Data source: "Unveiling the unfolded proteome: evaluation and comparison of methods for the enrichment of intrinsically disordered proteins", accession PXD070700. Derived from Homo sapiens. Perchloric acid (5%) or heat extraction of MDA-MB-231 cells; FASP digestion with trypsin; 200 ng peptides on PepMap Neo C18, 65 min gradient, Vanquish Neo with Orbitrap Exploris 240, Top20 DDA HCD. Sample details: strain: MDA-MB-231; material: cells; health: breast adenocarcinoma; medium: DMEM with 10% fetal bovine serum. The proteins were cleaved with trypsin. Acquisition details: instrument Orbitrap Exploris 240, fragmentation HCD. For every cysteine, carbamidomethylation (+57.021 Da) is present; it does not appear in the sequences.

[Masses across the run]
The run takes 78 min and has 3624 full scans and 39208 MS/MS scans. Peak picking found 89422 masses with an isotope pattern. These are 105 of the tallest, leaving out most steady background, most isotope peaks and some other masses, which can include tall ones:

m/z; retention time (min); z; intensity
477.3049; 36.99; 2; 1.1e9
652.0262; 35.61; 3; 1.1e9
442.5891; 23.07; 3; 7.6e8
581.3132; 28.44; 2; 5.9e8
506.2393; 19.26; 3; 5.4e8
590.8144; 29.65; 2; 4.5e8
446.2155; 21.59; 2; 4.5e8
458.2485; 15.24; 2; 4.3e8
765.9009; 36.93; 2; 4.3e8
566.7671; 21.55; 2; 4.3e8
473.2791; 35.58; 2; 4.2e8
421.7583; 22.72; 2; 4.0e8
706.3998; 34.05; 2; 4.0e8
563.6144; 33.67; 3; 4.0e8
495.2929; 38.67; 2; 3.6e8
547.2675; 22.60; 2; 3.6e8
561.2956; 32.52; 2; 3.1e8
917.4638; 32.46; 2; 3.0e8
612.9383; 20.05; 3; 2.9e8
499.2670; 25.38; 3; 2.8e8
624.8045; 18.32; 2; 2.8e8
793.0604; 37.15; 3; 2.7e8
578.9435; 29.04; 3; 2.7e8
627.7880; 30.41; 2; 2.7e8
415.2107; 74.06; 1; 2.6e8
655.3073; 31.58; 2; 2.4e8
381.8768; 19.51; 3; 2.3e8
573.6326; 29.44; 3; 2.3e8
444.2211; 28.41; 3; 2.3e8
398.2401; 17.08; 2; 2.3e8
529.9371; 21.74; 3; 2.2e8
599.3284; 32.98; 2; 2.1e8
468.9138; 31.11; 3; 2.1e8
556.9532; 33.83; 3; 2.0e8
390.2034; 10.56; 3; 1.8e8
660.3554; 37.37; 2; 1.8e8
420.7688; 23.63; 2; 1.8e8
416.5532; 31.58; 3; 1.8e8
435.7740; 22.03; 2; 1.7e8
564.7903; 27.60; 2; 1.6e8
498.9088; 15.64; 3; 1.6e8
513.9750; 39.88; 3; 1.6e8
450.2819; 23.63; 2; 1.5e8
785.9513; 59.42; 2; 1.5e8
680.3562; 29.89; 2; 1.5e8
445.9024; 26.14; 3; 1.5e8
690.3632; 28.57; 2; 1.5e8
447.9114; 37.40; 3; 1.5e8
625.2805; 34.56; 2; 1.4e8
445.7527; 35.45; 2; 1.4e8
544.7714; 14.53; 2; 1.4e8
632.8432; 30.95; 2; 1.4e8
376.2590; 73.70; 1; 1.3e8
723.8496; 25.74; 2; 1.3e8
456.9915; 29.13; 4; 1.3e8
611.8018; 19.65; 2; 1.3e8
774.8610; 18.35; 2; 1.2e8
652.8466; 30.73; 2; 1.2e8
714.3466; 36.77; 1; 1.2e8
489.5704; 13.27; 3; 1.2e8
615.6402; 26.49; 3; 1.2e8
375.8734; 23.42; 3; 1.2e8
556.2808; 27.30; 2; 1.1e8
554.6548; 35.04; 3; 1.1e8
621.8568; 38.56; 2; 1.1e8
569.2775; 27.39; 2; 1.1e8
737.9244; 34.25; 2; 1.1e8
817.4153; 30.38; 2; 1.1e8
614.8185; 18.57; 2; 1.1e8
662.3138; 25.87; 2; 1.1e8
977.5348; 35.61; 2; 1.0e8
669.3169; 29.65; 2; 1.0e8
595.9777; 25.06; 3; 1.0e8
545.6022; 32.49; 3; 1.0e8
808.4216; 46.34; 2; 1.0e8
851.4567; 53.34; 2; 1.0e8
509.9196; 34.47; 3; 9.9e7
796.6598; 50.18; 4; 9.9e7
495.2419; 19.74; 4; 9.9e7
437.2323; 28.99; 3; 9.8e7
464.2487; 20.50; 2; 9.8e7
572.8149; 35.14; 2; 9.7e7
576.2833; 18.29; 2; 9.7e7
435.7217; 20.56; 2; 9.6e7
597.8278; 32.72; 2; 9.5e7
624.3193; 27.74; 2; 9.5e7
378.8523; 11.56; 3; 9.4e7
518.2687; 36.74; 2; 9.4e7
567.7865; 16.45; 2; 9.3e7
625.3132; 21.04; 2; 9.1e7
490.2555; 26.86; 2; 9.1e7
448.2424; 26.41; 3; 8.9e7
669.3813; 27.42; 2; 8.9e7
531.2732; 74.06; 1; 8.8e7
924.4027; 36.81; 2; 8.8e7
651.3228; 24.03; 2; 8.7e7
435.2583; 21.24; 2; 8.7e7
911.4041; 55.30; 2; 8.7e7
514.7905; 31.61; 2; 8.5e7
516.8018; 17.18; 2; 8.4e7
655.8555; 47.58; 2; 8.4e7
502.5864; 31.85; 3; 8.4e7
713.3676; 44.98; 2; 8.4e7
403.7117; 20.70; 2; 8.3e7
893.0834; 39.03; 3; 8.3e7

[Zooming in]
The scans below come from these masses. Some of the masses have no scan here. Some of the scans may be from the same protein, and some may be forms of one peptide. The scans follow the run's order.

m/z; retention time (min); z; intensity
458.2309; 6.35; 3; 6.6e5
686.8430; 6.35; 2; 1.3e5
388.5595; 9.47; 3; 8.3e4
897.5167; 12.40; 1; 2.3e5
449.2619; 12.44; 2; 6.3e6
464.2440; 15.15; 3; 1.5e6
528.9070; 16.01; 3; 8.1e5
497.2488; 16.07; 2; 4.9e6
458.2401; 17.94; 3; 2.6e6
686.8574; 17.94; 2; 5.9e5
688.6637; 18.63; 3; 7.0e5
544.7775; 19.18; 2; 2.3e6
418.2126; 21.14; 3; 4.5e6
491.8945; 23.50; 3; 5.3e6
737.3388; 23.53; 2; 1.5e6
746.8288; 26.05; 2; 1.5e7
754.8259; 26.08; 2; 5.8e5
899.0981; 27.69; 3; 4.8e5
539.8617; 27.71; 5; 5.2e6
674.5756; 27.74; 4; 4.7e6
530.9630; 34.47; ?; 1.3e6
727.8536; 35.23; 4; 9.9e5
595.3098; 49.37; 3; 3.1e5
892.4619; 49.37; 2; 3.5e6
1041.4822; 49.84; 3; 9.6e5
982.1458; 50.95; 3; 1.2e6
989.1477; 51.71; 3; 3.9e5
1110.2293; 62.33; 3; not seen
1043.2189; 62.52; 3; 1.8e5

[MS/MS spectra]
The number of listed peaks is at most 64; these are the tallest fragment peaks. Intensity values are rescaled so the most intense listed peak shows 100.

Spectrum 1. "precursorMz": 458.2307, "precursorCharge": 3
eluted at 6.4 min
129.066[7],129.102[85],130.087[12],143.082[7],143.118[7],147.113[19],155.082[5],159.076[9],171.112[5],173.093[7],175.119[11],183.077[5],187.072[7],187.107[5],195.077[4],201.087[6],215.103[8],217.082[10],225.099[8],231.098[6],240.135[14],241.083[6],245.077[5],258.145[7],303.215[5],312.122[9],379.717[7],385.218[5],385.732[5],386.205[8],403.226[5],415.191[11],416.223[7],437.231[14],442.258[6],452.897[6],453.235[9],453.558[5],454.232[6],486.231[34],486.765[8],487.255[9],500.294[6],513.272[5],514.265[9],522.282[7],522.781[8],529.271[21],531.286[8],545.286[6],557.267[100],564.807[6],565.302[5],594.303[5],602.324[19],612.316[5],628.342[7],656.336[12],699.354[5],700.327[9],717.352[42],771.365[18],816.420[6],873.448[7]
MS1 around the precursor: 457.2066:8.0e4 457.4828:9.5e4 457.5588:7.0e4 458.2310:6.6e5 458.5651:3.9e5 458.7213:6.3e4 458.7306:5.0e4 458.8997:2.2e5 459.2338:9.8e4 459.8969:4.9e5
Candidates, best first: {"REEAAVDAQQQK": "good"}
Source protein: Plectin (PLEC, Q15149)
Fragment ions: 147.113 -> y1; 403.226 -> y3; 531.286 -> y4; 602.324 -> y5; 717.352 -> y6; 816.420 -> y7; 415.191 -> b3; 486.231 -> b4; 557.267 -> b5; 656.336 -> b6; 771.365 -> b7; 129.102 -> y1-H2O; 130.087 -> y1-NH3; 258.145 -> y2-NH3; 385.218 -> y3-H2O; 386.205 -> y3-NH3; 514.265 -> y4-NH3; 700.327 -> y6-NH3; 529.271 -> a5; 628.342 -> a6; 143.082 -> internal AA; 143.118 -> internal AV-CO; 159.076 -> internal DA-CO; 171.112 -> internal AV; 173.093 -> internal EA-CO; 183.077 -> internal EA-H2O; 187.072 -> internal DA; 187.107 -> internal VD-CO; 201.087 -> internal EA; 215.103 -> internal VD

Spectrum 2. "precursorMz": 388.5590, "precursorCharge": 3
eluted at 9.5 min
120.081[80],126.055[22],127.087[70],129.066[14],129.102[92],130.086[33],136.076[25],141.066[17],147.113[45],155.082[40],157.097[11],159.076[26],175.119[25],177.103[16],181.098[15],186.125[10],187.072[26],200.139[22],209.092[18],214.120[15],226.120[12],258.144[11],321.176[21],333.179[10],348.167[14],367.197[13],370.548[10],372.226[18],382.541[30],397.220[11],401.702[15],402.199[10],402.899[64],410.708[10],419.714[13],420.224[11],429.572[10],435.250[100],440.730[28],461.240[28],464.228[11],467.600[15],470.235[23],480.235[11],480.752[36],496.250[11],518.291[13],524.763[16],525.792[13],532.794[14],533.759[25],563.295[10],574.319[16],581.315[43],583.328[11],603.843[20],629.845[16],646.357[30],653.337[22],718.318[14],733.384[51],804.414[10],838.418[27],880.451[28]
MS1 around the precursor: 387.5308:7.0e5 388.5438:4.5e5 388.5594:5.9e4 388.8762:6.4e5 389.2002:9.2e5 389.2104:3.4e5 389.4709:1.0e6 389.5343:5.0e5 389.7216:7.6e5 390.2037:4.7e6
Candidates, best first: {"LGISFQPVFR": "good"}
Source protein: Kinetochore-associated protein 1 (KNTC1, P50748)
Fragment ions: 175.119 -> y1; 397.220 -> y6++; 880.451 -> y7; 440.730 -> y7++; 525.792 -> y9++; 518.291 -> b5; 646.357 -> b6; 120.081 -> imm. F

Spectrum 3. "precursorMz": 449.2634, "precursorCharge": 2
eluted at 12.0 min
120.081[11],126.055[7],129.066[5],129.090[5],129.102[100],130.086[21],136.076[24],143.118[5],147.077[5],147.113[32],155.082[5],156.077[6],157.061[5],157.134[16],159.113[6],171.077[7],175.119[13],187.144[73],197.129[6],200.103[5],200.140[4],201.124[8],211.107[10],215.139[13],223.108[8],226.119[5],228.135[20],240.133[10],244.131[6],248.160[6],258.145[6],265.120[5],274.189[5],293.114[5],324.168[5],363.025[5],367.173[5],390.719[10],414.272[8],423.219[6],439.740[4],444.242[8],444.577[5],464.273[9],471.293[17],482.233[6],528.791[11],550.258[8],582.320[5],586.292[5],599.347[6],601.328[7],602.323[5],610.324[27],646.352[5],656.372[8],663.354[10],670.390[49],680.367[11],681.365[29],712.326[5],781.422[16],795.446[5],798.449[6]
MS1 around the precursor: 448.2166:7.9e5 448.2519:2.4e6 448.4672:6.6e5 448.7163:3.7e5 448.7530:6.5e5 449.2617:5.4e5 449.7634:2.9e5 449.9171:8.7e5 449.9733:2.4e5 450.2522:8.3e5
Candidates, best first: {"VQAQGPGLK": "firm"}
Source protein: Filamin-B (FLNB, O75369)
Fragment ions: 147.113 -> y1; 414.272 -> y4; 471.293 -> y5; 599.347 -> y6; 670.390 -> y7; 798.449 -> y8; 228.135 -> b2; 129.102 -> y1-H2O; 130.086 -> y1-NH3; 582.320 -> y6-NH3; 781.422 -> y8-NH3; 211.107 -> b2-NH3; 200.140 -> a2

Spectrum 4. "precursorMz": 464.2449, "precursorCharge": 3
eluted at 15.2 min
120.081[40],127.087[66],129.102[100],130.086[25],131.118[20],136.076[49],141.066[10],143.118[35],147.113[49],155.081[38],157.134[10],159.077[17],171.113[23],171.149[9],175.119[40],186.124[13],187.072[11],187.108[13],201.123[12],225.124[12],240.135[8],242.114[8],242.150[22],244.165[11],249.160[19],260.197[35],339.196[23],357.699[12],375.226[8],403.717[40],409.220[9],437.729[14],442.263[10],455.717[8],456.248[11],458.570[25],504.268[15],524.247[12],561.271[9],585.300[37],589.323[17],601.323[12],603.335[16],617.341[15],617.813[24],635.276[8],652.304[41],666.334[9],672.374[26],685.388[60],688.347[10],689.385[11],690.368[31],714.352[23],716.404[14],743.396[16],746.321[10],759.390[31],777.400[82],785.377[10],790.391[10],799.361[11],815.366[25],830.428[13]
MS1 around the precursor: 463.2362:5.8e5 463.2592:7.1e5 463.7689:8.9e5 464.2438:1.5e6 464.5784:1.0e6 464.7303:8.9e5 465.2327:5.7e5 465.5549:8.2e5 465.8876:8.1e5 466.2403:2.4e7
Candidates, best first: {"RLAEDEAFQRR": "firm"}
Source protein: Plectin (PLEC, Q15149)
Fragment ions: 175.119 -> y1; 339.196 -> y5++; 403.717 -> y6++; 561.271 -> y9++; 617.813 -> y10++; 585.300 -> b5; 785.377 -> b7; 589.323 -> y4-NH3; 127.087 -> b2-NH3++; 458.570 -> precursor-NH3+++; 120.081 -> imm. F

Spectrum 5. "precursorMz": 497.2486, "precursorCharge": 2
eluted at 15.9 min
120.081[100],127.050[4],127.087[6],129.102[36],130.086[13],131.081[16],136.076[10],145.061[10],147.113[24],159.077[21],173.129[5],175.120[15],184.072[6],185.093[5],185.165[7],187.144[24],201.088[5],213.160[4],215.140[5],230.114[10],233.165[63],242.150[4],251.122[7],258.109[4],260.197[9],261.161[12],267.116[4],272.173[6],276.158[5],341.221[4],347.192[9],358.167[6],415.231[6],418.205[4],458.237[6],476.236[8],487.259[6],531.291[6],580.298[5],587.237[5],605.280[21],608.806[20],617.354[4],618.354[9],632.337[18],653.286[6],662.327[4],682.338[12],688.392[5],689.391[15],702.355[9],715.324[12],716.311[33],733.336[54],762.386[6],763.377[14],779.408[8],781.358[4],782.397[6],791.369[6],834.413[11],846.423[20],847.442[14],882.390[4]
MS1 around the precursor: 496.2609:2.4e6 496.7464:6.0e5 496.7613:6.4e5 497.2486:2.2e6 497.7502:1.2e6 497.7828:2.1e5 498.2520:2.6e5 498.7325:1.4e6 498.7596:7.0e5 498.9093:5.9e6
Candidates, best first: {"FLQEEAEK": "firm"}
Source protein: Plectin (PLEC, Q15149)
Fragment ions: 147.113 -> y1; 276.158 -> y2; 347.192 -> y3; 476.236 -> y4; 605.280 -> y5; 733.336 -> y6; 846.423 -> y7; 261.161 -> b2; 129.102 -> y1-H2O; 130.086 -> y1-NH3; 715.324 -> y6-H2O; 716.311 -> y6-NH3; 358.167 -> y6-H2O++; 233.165 -> a2; 201.088 -> internal EA; 230.114 -> internal QE-CO; 242.150 -> internal LQ; 258.109 -> internal QE; 120.081 -> imm. F

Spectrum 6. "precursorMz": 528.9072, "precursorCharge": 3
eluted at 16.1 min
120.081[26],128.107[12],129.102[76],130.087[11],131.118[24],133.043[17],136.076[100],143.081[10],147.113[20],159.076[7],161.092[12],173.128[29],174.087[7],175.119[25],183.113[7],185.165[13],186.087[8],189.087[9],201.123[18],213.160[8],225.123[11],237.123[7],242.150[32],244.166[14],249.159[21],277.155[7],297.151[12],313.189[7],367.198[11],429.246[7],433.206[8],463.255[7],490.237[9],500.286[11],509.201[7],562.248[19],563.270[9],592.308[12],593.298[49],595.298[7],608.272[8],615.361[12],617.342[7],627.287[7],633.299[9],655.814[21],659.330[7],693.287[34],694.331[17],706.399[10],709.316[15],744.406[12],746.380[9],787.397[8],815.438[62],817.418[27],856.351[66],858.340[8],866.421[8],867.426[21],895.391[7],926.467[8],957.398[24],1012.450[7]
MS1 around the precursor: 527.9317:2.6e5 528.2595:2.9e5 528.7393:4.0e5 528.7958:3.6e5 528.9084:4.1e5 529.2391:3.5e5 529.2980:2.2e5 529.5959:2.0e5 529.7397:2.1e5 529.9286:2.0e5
Candidates, best first: {"VKMDCQETPEGYK": "good"}
Source protein: Filamin-B (FLNB, O75369)
Fragment ions: 147.113 -> y1; 367.198 -> y3; 593.298 -> y5; 297.151 -> y5++; 129.102 -> y1-H2O; 130.087 -> y1-NH3; 133.043 -> imm. C(cam); 136.076 -> imm. Y
Likely interfering peptide: VTYMEEER/2 at m/z 528.74, with 175.119 -> y1; 201.123 -> b2; 433.206 -> y3; 562.248 -> y4; 693.287 -> y5; 856.351 -> y6; 957.398 -> y7

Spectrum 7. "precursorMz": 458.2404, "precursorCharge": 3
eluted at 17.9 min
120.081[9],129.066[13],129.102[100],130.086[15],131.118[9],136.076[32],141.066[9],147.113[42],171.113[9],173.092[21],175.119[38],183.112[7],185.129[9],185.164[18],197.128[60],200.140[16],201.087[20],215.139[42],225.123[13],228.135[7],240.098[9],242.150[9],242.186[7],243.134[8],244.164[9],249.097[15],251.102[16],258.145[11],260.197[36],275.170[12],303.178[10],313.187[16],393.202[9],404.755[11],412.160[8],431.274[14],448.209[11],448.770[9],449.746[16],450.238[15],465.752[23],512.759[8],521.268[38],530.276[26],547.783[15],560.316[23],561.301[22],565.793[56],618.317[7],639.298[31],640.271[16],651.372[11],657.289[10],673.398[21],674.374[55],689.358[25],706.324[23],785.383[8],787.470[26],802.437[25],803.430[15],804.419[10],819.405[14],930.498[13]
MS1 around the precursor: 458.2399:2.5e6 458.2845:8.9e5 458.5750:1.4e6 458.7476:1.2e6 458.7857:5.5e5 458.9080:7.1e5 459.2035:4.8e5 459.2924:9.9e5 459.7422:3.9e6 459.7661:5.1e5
Candidates, best first: {"ELAEQELEKQR": "firm"}
Source protein: Plectin (PLEC, Q15149)
Fragment ions: 175.119 -> y1; 303.178 -> y2; 431.274 -> y3; 560.316 -> y4; 673.398 -> y5; 802.437 -> y6; 930.498 -> y7; 465.752 -> y7++; 530.276 -> y8++; 565.793 -> y9++; 243.134 -> b2; 521.268 -> y8-H2O++; 225.123 -> b2-H2O; 215.139 -> a2

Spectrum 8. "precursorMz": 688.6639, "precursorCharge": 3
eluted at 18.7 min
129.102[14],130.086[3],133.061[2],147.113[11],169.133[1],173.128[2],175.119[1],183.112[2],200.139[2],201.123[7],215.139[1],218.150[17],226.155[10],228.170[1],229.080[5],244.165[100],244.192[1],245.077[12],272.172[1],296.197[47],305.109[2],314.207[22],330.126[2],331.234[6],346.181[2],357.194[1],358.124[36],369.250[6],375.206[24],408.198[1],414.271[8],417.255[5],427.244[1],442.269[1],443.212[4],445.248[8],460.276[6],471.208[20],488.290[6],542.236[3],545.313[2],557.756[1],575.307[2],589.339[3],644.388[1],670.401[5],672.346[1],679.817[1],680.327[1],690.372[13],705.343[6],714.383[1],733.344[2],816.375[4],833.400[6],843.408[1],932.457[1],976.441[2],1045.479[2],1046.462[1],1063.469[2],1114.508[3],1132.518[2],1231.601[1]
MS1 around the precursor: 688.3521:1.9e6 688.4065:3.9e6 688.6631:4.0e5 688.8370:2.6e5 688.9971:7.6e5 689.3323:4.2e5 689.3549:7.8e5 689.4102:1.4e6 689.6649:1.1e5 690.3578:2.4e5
Candidates, best first: {"VKTEQQESDSVQCMPVAK": "firm"}
Source protein: Nucleus accumbens-associated protein 1 (NACC1, Q96RE7)
Fragment ions: 147.113 -> y1; 218.150 -> y2; 414.271 -> y4; 545.313 -> y5; 705.343 -> y6; 833.400 -> y7; 932.457 -> y8; 228.170 -> b2; 714.383 -> b6; 843.408 -> b7; 1045.479 -> b9; 1132.518 -> b10; 1231.601 -> b11; 680.327 -> b12++; 129.102 -> y1-H2O; 130.086 -> y1-NH3; 200.139 -> y2-H2O; 201.123 -> y2-NH3; 816.375 -> y7-NH3; 1114.508 -> b10-H2O; 557.756 -> b10-H2O++

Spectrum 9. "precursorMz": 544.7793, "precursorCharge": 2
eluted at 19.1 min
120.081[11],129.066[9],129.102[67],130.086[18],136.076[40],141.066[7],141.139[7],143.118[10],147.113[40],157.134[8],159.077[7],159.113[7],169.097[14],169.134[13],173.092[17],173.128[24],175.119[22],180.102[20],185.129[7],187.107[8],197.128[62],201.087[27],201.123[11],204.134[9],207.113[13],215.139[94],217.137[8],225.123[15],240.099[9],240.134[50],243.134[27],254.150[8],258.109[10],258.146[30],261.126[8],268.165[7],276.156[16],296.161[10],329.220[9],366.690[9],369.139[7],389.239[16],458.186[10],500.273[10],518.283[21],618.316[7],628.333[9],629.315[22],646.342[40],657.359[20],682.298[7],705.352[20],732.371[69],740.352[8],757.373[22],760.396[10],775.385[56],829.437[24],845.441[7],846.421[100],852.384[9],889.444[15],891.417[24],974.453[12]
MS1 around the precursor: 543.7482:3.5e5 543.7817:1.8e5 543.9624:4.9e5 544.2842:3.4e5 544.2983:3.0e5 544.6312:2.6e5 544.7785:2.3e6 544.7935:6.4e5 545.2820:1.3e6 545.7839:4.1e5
Compared with scan 7, the neutral mass is about 284.16 Da lighter. Recurring here: scan 7's b2. Shifted by that mass: scan 7's y3 to 147.113 (y1 here), y4 to 276.156 (y2 here), y5 to 389.239 (y3 here), y6 to 518.283 (y4 here), y7 to 646.342 (y5 here).
Candidates, best first: {"ELAEQELEK": "firm"}
Source protein: Plectin (PLEC, Q15149)
Fragment ions: 147.113 -> y1; 276.156 -> y2; 389.239 -> y3; 518.283 -> y4; 646.342 -> y5; 775.385 -> y6; 846.421 -> y7; 243.134 -> b2; 129.102 -> y1-H2O; 130.086 -> y1-NH3; 258.146 -> y2-H2O; 500.273 -> y4-H2O; 628.333 -> y5-H2O; 629.315 -> y5-NH3; 757.373 -> y6-H2O; 225.123 -> b2-H2O; 296.161 -> b3-H2O; 215.139 -> a2; 157.134 -> internal LA-CO; 173.092 -> internal AE-CO; 185.129 -> internal LA; 201.087 -> internal AE; 240.099 -> internal EQ-H2O; 258.109 -> internal EQ; 458.186 -> internal AEQE

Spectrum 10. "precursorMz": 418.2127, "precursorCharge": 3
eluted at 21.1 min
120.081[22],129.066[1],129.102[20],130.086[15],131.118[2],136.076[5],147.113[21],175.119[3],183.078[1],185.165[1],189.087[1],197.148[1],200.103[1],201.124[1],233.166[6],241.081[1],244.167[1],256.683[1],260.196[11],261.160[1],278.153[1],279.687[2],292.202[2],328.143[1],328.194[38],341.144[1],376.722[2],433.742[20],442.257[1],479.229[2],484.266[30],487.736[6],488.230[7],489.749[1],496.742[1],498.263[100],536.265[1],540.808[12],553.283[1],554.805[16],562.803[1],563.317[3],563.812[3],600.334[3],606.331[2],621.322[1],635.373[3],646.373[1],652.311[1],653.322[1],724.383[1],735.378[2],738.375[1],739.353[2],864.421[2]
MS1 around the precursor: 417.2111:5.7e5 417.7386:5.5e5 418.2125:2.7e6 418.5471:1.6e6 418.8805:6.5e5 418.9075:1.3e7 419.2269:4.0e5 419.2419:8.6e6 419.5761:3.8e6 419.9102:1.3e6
Relative to scan 5, the neutral mass is about 259.13 Da heavier. Recurring here: scan 5's b2 and y1. Shifted by that mass: that scan's y3 to 606.331 (y5 here), y4 to 735.378 (y6 here), y5 to 864.421 (y7 here).
Candidates, best first: {"FLQEEAEKMK": "firm"}
Source protein: Plectin (PLEC, Q15149)
Fragment ions: 147.113 -> y1; 278.153 -> y2; 606.331 -> y5; 735.378 -> y6; 864.421 -> y7; 496.742 -> y8++; 553.283 -> y9++; 261.160 -> b2; 129.102 -> y1-H2O; 130.086 -> y1-NH3; 487.736 -> y8-H2O++; 488.230 -> y8-NH3++; 233.166 -> a2; 120.081 -> imm. F

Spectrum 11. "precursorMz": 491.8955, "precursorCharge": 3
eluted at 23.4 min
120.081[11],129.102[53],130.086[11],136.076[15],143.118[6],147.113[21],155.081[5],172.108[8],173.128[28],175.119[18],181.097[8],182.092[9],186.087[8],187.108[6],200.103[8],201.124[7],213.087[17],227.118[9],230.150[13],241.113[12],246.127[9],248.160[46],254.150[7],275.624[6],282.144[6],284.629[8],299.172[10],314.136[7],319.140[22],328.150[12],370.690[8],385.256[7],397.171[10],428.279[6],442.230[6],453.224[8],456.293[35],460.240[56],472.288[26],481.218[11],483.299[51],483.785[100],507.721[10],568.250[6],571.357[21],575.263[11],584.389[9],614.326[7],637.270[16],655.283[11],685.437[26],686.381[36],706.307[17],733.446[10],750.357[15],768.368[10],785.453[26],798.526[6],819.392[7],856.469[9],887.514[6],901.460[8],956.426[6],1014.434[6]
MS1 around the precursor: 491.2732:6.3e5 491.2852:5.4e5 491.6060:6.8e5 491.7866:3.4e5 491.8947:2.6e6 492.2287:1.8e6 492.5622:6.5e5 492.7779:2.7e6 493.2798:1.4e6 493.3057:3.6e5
Candidates, best first: {"DSNFERHQPDTK": "good"}
Source protein: Uncharacterized protein C8orf48 (C8orf48, Q96LL4)
Fragment ions: 147.113 -> y1; 248.160 -> y2; 460.240 -> y4; 1014.434 -> b8; 507.721 -> b8++; 129.102 -> y1-H2O; 130.086 -> y1-NH3; 230.150 -> y2-H2O; 442.230 -> y4-H2O; 655.283 -> b11-H2O++; 120.081 -> imm. F

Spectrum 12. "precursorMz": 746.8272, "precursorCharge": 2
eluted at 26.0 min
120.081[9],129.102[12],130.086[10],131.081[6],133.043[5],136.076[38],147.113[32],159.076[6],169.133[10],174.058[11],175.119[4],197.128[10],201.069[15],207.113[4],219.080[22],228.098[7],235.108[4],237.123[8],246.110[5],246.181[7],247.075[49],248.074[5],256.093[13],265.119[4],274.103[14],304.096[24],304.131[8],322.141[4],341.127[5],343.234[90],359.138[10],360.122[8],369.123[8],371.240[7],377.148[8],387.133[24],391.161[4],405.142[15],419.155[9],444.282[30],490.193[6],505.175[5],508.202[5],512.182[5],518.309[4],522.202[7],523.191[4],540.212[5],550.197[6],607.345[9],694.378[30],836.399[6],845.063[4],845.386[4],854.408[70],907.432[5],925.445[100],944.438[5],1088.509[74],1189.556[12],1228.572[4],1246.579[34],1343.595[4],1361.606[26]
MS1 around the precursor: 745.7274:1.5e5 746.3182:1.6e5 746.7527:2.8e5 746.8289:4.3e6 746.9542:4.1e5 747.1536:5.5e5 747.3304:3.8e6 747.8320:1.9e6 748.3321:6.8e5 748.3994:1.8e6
Candidates, best first: {"MDGTYACSYTPVK": "firm"}
Source protein: Filamin-B (FLNB, O75369)
Fragment ions: 147.113 -> y1; 246.181 -> y2; 343.234 -> y3; 444.282 -> y4; 607.345 -> y5; 694.378 -> y6; 854.408 -> y7; 925.445 -> y8; 1088.509 -> y9; 1189.556 -> y10; 1246.579 -> y11; 1361.606 -> y12; 247.075 -> b2; 304.096 -> b3; 405.142 -> b4; 129.102 -> y1-H2O; 130.086 -> y1-NH3; 836.399 -> y7-H2O; 907.432 -> y8-H2O; 1228.572 -> y11-H2O; 1343.595 -> y12-H2O; 387.133 -> b4-H2O; 550.197 -> b5-H2O; 219.080 -> a2; 377.148 -> a4; 131.081 -> internal GT-CO; 159.076 -> internal GT; 169.133 -> internal PV-CO; 197.128 -> internal PV; 207.113 -> internal YA-CO; 235.108 -> internal YA; 237.123 -> internal TY-CO; 256.093 -> internal DGT-H2O; 265.119 -> internal TY; 274.103 -> internal DGT; 304.131 -> internal GTY-H2O; 322.141 -> internal GTY; 512.182 -> internal CSYT; 133.043 -> imm. C(cam); 136.076 -> imm. Y

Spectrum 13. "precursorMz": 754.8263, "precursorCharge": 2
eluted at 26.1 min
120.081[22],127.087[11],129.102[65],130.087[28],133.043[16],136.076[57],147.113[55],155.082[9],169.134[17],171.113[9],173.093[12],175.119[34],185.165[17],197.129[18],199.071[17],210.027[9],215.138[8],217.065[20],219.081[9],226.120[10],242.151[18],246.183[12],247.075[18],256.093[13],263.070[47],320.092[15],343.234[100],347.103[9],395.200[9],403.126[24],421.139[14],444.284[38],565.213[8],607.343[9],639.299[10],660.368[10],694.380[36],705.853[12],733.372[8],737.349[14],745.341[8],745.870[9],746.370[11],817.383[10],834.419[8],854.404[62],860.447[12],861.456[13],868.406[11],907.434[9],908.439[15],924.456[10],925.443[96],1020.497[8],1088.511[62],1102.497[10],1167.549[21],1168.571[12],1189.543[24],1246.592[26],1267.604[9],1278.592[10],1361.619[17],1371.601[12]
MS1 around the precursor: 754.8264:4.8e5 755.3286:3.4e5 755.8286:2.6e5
Compared with scan 12, the neutral mass is about 16.00 Da heavier. The peaks in common include that scan's y5, y6, y7, y8, y9, y10, y11 and y12. Shifted by that mass: scan 12's b2 to 263.070, b3 to 320.092, b4 to 421.139.
Candidates, best first: {"M[Oxidation]DGTYACSYTPVK": "firm"}
Source protein: Filamin-B (FLNB, O75369)
Fragment ions: 147.113 -> y1; 246.183 -> y2; 343.234 -> y3; 444.284 -> y4; 607.343 -> y5; 694.380 -> y6; 854.404 -> y7; 925.443 -> y8; 1088.511 -> y9; 1189.543 -> y10; 1246.592 -> y11; 1361.619 -> y12; 263.070 -> b2; 320.092 -> b3; 421.139 -> b4; 129.102 -> y1-H2O; 130.087 -> y1-NH3; 907.434 -> y8-H2O; 199.071 -> b2-CH4SO; 256.093 -> b3-CH4SO; 403.126 -> b4-H2O; 169.134 -> internal PV-CO; 197.129 -> internal PV; 133.043 -> imm. C(cam); 136.076 -> imm. Y

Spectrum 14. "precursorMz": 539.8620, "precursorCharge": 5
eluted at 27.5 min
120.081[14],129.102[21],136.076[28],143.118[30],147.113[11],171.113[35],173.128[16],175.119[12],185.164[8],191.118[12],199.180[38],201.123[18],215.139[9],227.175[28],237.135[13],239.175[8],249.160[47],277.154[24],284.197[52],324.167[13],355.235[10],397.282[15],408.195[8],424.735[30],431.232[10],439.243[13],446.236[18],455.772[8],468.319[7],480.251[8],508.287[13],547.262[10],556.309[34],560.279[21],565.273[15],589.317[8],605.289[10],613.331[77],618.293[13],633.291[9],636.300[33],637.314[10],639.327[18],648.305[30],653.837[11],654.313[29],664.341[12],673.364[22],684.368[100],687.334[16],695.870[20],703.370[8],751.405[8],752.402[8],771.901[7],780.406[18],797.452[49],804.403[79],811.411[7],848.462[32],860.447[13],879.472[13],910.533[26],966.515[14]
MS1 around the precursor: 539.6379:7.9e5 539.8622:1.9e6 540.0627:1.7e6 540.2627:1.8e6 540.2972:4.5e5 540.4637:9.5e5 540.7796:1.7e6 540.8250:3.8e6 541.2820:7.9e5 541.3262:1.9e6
Candidates, best first: {"VHSPSGAVEECHVSELEPDKYAVR": "firm"}
Source protein: Filamin-B (FLNB, O75369)
Fragment ions: 175.119 -> y1; 508.287 -> y4; 751.405 -> y6; 848.462 -> y7; 424.735 -> y7++; 653.837 -> y11++; 703.370 -> y12++; 771.901 -> y13++; 654.313 -> y16+++; 687.334 -> y17+++; 237.135 -> b2; 324.167 -> b3; 565.273 -> b6; 480.251 -> y8-H2O++; 547.262 -> b6-H2O; 618.293 -> b7-H2O; 136.076 -> imm. Y
Likely interfering peptide: YIMLNPSSR/2 at m/z 540.78, with 277.154 -> b2; 408.195 -> b3; 446.236 -> y4; 560.279 -> y5; 673.364 -> y6; 804.403 -> y7

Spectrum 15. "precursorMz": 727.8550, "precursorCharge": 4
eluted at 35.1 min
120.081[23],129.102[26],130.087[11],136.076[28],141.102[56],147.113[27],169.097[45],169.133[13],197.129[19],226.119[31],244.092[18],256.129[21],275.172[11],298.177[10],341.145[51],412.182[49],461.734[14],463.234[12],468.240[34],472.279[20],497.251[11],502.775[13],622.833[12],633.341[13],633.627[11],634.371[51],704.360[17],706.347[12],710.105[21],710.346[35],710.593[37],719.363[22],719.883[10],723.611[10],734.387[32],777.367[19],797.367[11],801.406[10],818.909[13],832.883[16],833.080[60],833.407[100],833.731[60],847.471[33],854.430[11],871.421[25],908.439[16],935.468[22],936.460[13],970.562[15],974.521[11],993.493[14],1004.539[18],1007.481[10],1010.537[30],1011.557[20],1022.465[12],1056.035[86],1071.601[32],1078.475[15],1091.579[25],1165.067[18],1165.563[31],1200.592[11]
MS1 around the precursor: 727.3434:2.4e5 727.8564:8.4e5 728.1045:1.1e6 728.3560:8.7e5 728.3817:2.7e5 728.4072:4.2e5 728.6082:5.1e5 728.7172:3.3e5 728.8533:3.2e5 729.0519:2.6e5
Candidates, best first: {"APQDPASMPCTRPPSAPHYLTAVGMGAK": "firm"}
Source protein: Ephrin type-A receptor 2 (EPHA2, P29317)
Fragment ions: 147.113 -> y1; 275.172 -> y3; 463.234 -> y5; 633.341 -> y7; 734.387 -> y8; 847.471 -> y9; 1010.537 -> y10; 622.833 -> y12++; 468.240 -> y14+++; 1056.035 -> y20++; 704.360 -> y20+++; 1165.067 -> y22++; 1200.592 -> y23++; 833.080 -> y24+++; 871.421 -> y25+++; 169.097 -> b2; 412.182 -> b4; 797.367 -> b15++; 832.883 -> b16++; 633.627 -> b18+++; 129.102 -> y1-H2O; 130.087 -> y1-NH3; 1022.465 -> b19-H2O++; 141.102 -> a2; 226.119 -> internal PQ; 244.092 -> internal QD; 256.129 -> internal PAS; 341.145 -> internal PQD; 136.076 -> imm. Y; 1165.563 -> y22++ isotope

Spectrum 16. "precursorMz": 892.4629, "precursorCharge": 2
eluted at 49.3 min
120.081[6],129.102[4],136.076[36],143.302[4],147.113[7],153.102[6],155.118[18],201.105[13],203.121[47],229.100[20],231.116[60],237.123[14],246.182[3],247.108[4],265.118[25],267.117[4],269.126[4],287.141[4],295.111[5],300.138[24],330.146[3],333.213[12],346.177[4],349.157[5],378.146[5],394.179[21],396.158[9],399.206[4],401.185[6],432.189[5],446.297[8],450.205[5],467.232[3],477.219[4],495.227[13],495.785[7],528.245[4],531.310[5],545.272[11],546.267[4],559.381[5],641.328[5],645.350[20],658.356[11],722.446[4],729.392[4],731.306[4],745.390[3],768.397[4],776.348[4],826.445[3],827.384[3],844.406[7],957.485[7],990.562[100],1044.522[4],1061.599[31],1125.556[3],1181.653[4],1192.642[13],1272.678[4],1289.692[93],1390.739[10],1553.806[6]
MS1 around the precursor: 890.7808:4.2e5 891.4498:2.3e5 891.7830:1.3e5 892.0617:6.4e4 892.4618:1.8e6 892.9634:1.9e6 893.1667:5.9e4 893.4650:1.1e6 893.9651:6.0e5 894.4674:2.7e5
Candidates, best first: {"VMYTPMAPGNYLISVK": "firm"}
Source protein: Filamin-B (FLNB, O75369)
Fragment ions: 147.113 -> y1; 246.182 -> y2; 333.213 -> y3; 446.297 -> y4; 559.381 -> y5; 722.446 -> y6; 990.562 -> y9; 495.785 -> y9++; 1061.599 -> y10; 1192.642 -> y11; 1289.692 -> y12; 645.350 -> y12++; 1390.739 -> y13; 1553.806 -> y14; 231.116 -> b2; 394.179 -> b3; 495.227 -> b4; 129.102 -> y1-H2O; 768.397 -> y14-H2O++; 477.219 -> b4-H2O; 776.348 -> b7-H2O; 203.121 -> a2; 467.232 -> a4; 201.105 -> internal PM-CO; 229.100 -> internal PM; 237.123 -> internal YT-CO; 247.108 -> internal YT-H2O; 265.118 -> internal YT; 267.117 -> internal MY-CO; 269.126 -> internal PGN; 295.111 -> internal MY; 300.138 -> internal PMA; 330.146 -> internal TPM; 378.146 -> internal MYT-H2O; 396.158 -> internal MYT; 401.185 -> internal TPMA; 432.189 -> internal PGNY; 545.272 -> internal PGNYL; 658.356 -> internal PGNYLI; 136.076 -> imm. Y

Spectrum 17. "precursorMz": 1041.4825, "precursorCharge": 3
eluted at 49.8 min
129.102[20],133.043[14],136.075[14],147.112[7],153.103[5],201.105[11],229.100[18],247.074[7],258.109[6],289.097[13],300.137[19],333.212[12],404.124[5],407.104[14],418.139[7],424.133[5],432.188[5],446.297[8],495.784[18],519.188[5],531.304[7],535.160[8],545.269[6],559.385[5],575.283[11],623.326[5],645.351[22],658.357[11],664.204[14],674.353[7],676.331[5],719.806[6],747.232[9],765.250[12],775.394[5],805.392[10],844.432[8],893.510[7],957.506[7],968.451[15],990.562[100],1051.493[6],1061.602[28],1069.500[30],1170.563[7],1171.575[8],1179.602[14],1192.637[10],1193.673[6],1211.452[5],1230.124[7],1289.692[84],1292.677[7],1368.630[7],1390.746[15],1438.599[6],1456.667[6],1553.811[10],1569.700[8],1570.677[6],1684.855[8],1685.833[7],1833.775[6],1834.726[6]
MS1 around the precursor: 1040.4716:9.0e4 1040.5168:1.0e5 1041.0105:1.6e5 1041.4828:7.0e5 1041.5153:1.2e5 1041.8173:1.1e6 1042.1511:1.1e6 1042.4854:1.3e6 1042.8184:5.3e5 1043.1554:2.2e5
Relative to scan 16, the neutral mass is about 1338.51 Da heavier. The peaks in common include scan 16's y9, y9++, y10, y11, y12, y12++, y13 and y14. Moved by the same mass: scan 16's b4 to 1833.775 (b15 here).
Candidates, best first: {"MDCQETPEGYKVMYTPMAPGNYLISVK": "firm"}
Source protein: Filamin-B (FLNB, O75369)
Fragment ions: 147.112 -> y1; 333.212 -> y3; 446.297 -> y4; 559.385 -> y5; 893.510 -> y8; 990.562 -> y9; 495.784 -> y9++; 1061.602 -> y10; 531.304 -> y10++; 1192.637 -> y11; 1289.692 -> y12; 645.351 -> y12++; 1390.746 -> y13; 1553.811 -> y14; 1684.855 -> y15; 1179.602 -> y21++; 1230.124 -> y22++; 247.074 -> b2; 407.104 -> b3; 535.160 -> b4; 664.204 -> b5; 765.250 -> b6; 1211.452 -> b10; 1438.599 -> b12; 719.806 -> b12++; 1833.775 -> b15; 129.102 -> y1-H2O; 747.232 -> b6-H2O; 201.105 -> internal PM-CO; 229.100 -> internal PM; 258.109 -> internal QE; 289.097 -> internal CQ; 300.137 -> internal PMA; 404.124 -> internal DCQ; 418.139 -> internal CQE; 432.188 -> internal PGNY; 519.188 -> internal CQET; 545.269 -> internal PGNYL; 575.283 -> internal PEGYK; 658.357 -> internal PGNYLI; 674.353 -> internal PEGYKV; 133.043 -> imm. C(cam); 136.075 -> imm. Y

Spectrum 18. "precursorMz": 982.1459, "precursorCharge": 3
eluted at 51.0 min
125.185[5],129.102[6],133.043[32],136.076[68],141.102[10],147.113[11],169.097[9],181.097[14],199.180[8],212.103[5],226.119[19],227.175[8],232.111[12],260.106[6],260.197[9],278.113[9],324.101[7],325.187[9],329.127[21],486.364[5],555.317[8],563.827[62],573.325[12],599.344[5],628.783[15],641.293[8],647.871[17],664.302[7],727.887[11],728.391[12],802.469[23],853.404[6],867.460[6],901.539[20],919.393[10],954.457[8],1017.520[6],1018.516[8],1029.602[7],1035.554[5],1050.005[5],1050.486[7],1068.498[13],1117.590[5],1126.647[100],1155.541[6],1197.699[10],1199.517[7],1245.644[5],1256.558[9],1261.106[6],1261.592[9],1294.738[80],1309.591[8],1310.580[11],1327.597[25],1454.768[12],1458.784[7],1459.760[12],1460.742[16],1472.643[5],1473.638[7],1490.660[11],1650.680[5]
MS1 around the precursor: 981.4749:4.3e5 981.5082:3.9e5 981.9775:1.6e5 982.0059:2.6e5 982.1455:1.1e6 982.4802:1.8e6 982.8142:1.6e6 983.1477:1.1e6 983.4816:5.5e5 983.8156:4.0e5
Candidates, best first: {"LLEGDGGPNTGGMGAYCPAPQVSNDLLLK": "firm"}
Source protein: Trifunctional purine biosynthetic protein adenosine-3 (GART, P22102)
Fragment ions: 147.113 -> y1; 260.197 -> y2; 486.364 -> y4; 802.469 -> y7; 901.539 -> y8; 1029.602 -> y9; 1126.647 -> y10; 563.827 -> y10++; 599.344 -> y11++; 1294.738 -> y12; 647.871 -> y12++; 1454.768 -> y13; 727.887 -> y13++; 227.175 -> b2; 853.404 -> b9; 954.457 -> b10; 1068.498 -> b12; 1256.558 -> b14; 1327.597 -> b15; 1490.660 -> b16; 1650.680 -> b17; 129.102 -> y1-H2O; 555.317 -> y10-NH3++; 1050.486 -> b12-H2O; 1309.591 -> b15-H2O; 1310.580 -> b15-NH3; 1472.643 -> b16-H2O; 1473.638 -> b16-NH3; 199.180 -> a2; 141.102 -> internal PA-CO; 169.097 -> internal PA; 212.103 -> internal PN; 226.119 -> internal PQ; 260.106 -> internal MGA; 324.101 -> internal YC; 325.187 -> internal PQV; 329.127 -> internal CPA; 641.293 -> internal PQVSND; 133.043 -> imm. C(cam); 136.076 -> imm. Y; 728.391 -> y13++ isotope

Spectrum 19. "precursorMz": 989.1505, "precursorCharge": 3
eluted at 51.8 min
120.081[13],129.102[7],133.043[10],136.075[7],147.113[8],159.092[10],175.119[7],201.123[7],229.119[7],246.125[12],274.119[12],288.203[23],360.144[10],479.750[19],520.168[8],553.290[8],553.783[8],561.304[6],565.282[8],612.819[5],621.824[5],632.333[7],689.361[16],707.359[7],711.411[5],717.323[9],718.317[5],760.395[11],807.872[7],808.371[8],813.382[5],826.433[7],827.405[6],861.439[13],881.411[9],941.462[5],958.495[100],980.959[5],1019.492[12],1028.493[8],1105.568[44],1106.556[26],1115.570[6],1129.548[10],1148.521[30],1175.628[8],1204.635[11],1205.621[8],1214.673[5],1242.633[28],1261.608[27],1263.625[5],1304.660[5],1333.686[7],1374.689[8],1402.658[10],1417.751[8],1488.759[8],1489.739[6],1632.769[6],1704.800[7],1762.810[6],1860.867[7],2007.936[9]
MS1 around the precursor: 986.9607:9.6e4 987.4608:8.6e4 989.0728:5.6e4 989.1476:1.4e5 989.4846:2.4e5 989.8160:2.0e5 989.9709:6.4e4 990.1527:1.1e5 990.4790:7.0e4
Candidates, best first: {"DLLNRVDSDTLCTEEVFPTAGAGTDLR": "firm"}
Source protein: NADH-ubiquinone oxidoreductase 75 kDa subunit, mitochondrial (NDUFS1, P28331)
Fragment ions: 175.119 -> y1; 288.203 -> y2; 561.304 -> y5; 632.333 -> y6; 689.361 -> y7; 760.395 -> y8; 861.439 -> y9; 958.495 -> y10; 479.750 -> y10++; 1105.568 -> y11; 553.290 -> y11++; 1204.635 -> y12; 1333.686 -> y13; 229.119 -> b2; 711.411 -> b6; 826.433 -> b7; 1028.493 -> b9; 1129.548 -> b10; 565.282 -> b10++; 1242.633 -> b11; 621.824 -> b11++; 1402.658 -> b12; 1632.769 -> b14; 881.411 -> b15++; 1860.867 -> b16; 2007.936 -> b17; 941.462 -> y10-NH3; 612.819 -> b11-H2O++; 807.872 -> b14-H2O++; 808.371 -> b14-NH3++; 201.123 -> a2; 360.144 -> internal TEE; 520.168 -> internal CTEE; 120.081 -> imm. F; 133.043 -> imm. C(cam)
Likely interfering peptide: SWDTNLIECNLDQELK/2 at m/z 989.47, with 147.113 -> y1; 274.119 -> b2; 717.323 -> b6; 1148.521 -> y9; 1261.608 -> y10; 1374.689 -> y11

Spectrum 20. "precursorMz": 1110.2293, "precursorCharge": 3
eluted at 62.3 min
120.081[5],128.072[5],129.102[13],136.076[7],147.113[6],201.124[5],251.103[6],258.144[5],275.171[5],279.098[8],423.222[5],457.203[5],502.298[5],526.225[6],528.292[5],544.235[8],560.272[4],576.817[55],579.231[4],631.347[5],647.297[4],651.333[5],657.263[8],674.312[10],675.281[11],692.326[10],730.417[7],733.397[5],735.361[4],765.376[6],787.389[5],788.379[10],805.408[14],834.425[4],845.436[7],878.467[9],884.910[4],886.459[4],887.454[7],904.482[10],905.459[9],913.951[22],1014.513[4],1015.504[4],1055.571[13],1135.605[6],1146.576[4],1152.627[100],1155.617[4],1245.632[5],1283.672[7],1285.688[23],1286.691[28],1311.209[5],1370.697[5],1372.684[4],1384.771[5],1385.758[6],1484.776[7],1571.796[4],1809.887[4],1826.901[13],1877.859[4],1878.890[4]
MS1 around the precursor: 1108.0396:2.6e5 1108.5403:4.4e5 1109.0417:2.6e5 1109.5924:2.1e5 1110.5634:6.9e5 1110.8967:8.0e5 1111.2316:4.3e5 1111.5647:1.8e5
Candidates, best first: {"DYVNSLLVQGGVGSLPGTSNSMPPLDVENIQK": "firm"}
Source protein: Lamina-associated polypeptide 2, isoform alpha (TMPO, P42166)
Fragment ions: 147.113 -> y1; 275.171 -> y2; 502.298 -> y4; 631.347 -> y5; 730.417 -> y6; 845.436 -> y7; 423.222 -> y7++; 1055.571 -> y9; 528.292 -> y9++; 1152.627 -> y10; 576.817 -> y10++; 1283.672 -> y11; 1370.697 -> y12; 1826.901 -> y17; 913.951 -> y17++; 279.098 -> b2; 692.326 -> b6; 805.408 -> b7; 904.482 -> b8; 1146.576 -> b11; 1245.632 -> b12; 129.102 -> y1-H2O; 258.144 -> y2-NH3; 1135.605 -> y10-NH3; 1809.887 -> y17-NH3; 674.312 -> b6-H2O; 787.389 -> b7-H2O; 788.379 -> b7-NH3; 886.459 -> b8-H2O; 887.454 -> b8-NH3; 1014.513 -> b9-H2O; 1015.504 -> b9-NH3; 1372.684 -> b14-NH3; 1484.776 -> b15-H2O; 251.103 -> a2; 201.124 -> internal SL; 457.203 -> internal PGTSN; 544.235 -> internal PGTSNS; 651.333 -> internal PPLDVE; 136.076 -> imm. Y

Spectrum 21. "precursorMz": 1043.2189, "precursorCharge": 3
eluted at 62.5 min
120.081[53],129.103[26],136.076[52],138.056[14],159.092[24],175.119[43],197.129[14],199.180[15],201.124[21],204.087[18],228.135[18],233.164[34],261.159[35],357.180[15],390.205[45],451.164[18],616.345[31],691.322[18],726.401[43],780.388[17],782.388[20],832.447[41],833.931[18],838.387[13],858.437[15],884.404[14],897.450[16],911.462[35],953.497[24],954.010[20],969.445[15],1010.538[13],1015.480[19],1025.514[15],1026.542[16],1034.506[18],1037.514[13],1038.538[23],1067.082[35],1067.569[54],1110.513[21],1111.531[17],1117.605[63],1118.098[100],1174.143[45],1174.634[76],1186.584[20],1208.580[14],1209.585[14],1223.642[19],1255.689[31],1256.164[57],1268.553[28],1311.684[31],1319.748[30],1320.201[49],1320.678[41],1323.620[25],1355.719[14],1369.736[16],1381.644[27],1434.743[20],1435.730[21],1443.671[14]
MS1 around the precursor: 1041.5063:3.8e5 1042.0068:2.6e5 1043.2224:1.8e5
Candidates, best first: not identified

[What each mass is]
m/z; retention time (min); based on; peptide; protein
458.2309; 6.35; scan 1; REEAAVDAQQQK; PLEC
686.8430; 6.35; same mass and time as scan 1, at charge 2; REEAAVDAQQQK; PLEC
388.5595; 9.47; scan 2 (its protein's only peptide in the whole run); LGISFQPVFR; KNTC1 (rests on one peptide)
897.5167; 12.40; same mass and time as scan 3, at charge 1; VQAQGPGLK; FLNB
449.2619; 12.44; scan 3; VQAQGPGLK; FLNB
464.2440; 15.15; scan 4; RLAEDEAFQRR; PLEC
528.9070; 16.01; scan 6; VKMDCQETPEGYK; FLNB
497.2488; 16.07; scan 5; FLQEEAEK; PLEC
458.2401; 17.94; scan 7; ELAEQELEKQR; PLEC
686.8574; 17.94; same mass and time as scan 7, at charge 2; ELAEQELEKQR; PLEC
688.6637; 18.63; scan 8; VKTEQQESDSVQCMPVAK; NACC1
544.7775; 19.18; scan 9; ELAEQELEK; PLEC
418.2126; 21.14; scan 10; FLQEEAEKMK; PLEC
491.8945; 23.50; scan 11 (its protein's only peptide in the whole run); DSNFERHQPDTK; C8orf48 (rests on one peptide)
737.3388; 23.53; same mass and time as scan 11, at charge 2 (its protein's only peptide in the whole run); DSNFERHQPDTK; C8orf48 (rests on one peptide)
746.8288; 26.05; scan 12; MDGTYACSYTPVK; FLNB
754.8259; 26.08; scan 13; M[Oxidation]DGTYACSYTPVK; FLNB
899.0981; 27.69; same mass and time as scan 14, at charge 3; VHSPSGAVEECHVSELEPDKYAVR; FLNB
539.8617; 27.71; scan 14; VHSPSGAVEECHVSELEPDKYAVR; FLNB
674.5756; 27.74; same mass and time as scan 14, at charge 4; VHSPSGAVEECHVSELEPDKYAVR; FLNB
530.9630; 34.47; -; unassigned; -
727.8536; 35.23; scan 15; APQDPASMPCTRPPSAPHYLTAVGMGAK; EPHA2
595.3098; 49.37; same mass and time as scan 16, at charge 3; VMYTPMAPGNYLISVK; FLNB
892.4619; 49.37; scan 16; VMYTPMAPGNYLISVK; FLNB
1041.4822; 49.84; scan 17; MDCQETPEGYKVMYTPMAPGNYLISVK; FLNB
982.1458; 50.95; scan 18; LLEGDGGPNTGGMGAYCPAPQVSNDLLLK; GART
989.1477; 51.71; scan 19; DLLNRVDSDTLCTEEVFPTAGAGTDLR; NDUFS1
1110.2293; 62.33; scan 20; DYVNSLLVQGGVGSLPGTSNSMPPLDVENIQK; TMPO
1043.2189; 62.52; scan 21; unassigned; -

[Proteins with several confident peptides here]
- Scans 1, 4, 5, 7, 9 and 10: 6 peptides of Plectin (PLEC, Q15149). These scans cover residues 1541-1552, 1825-1835, 2005-2015 and 2402-2411 of its 4684 residues.
- Scans 3, 6, 12, 13, 14, 16 and 17: 6 peptides of Filamin-B (FLNB, O75369). These scans cover residues 700-712, 1331-1339, 2323-2346 and 2427-2455 of its 2602 residues.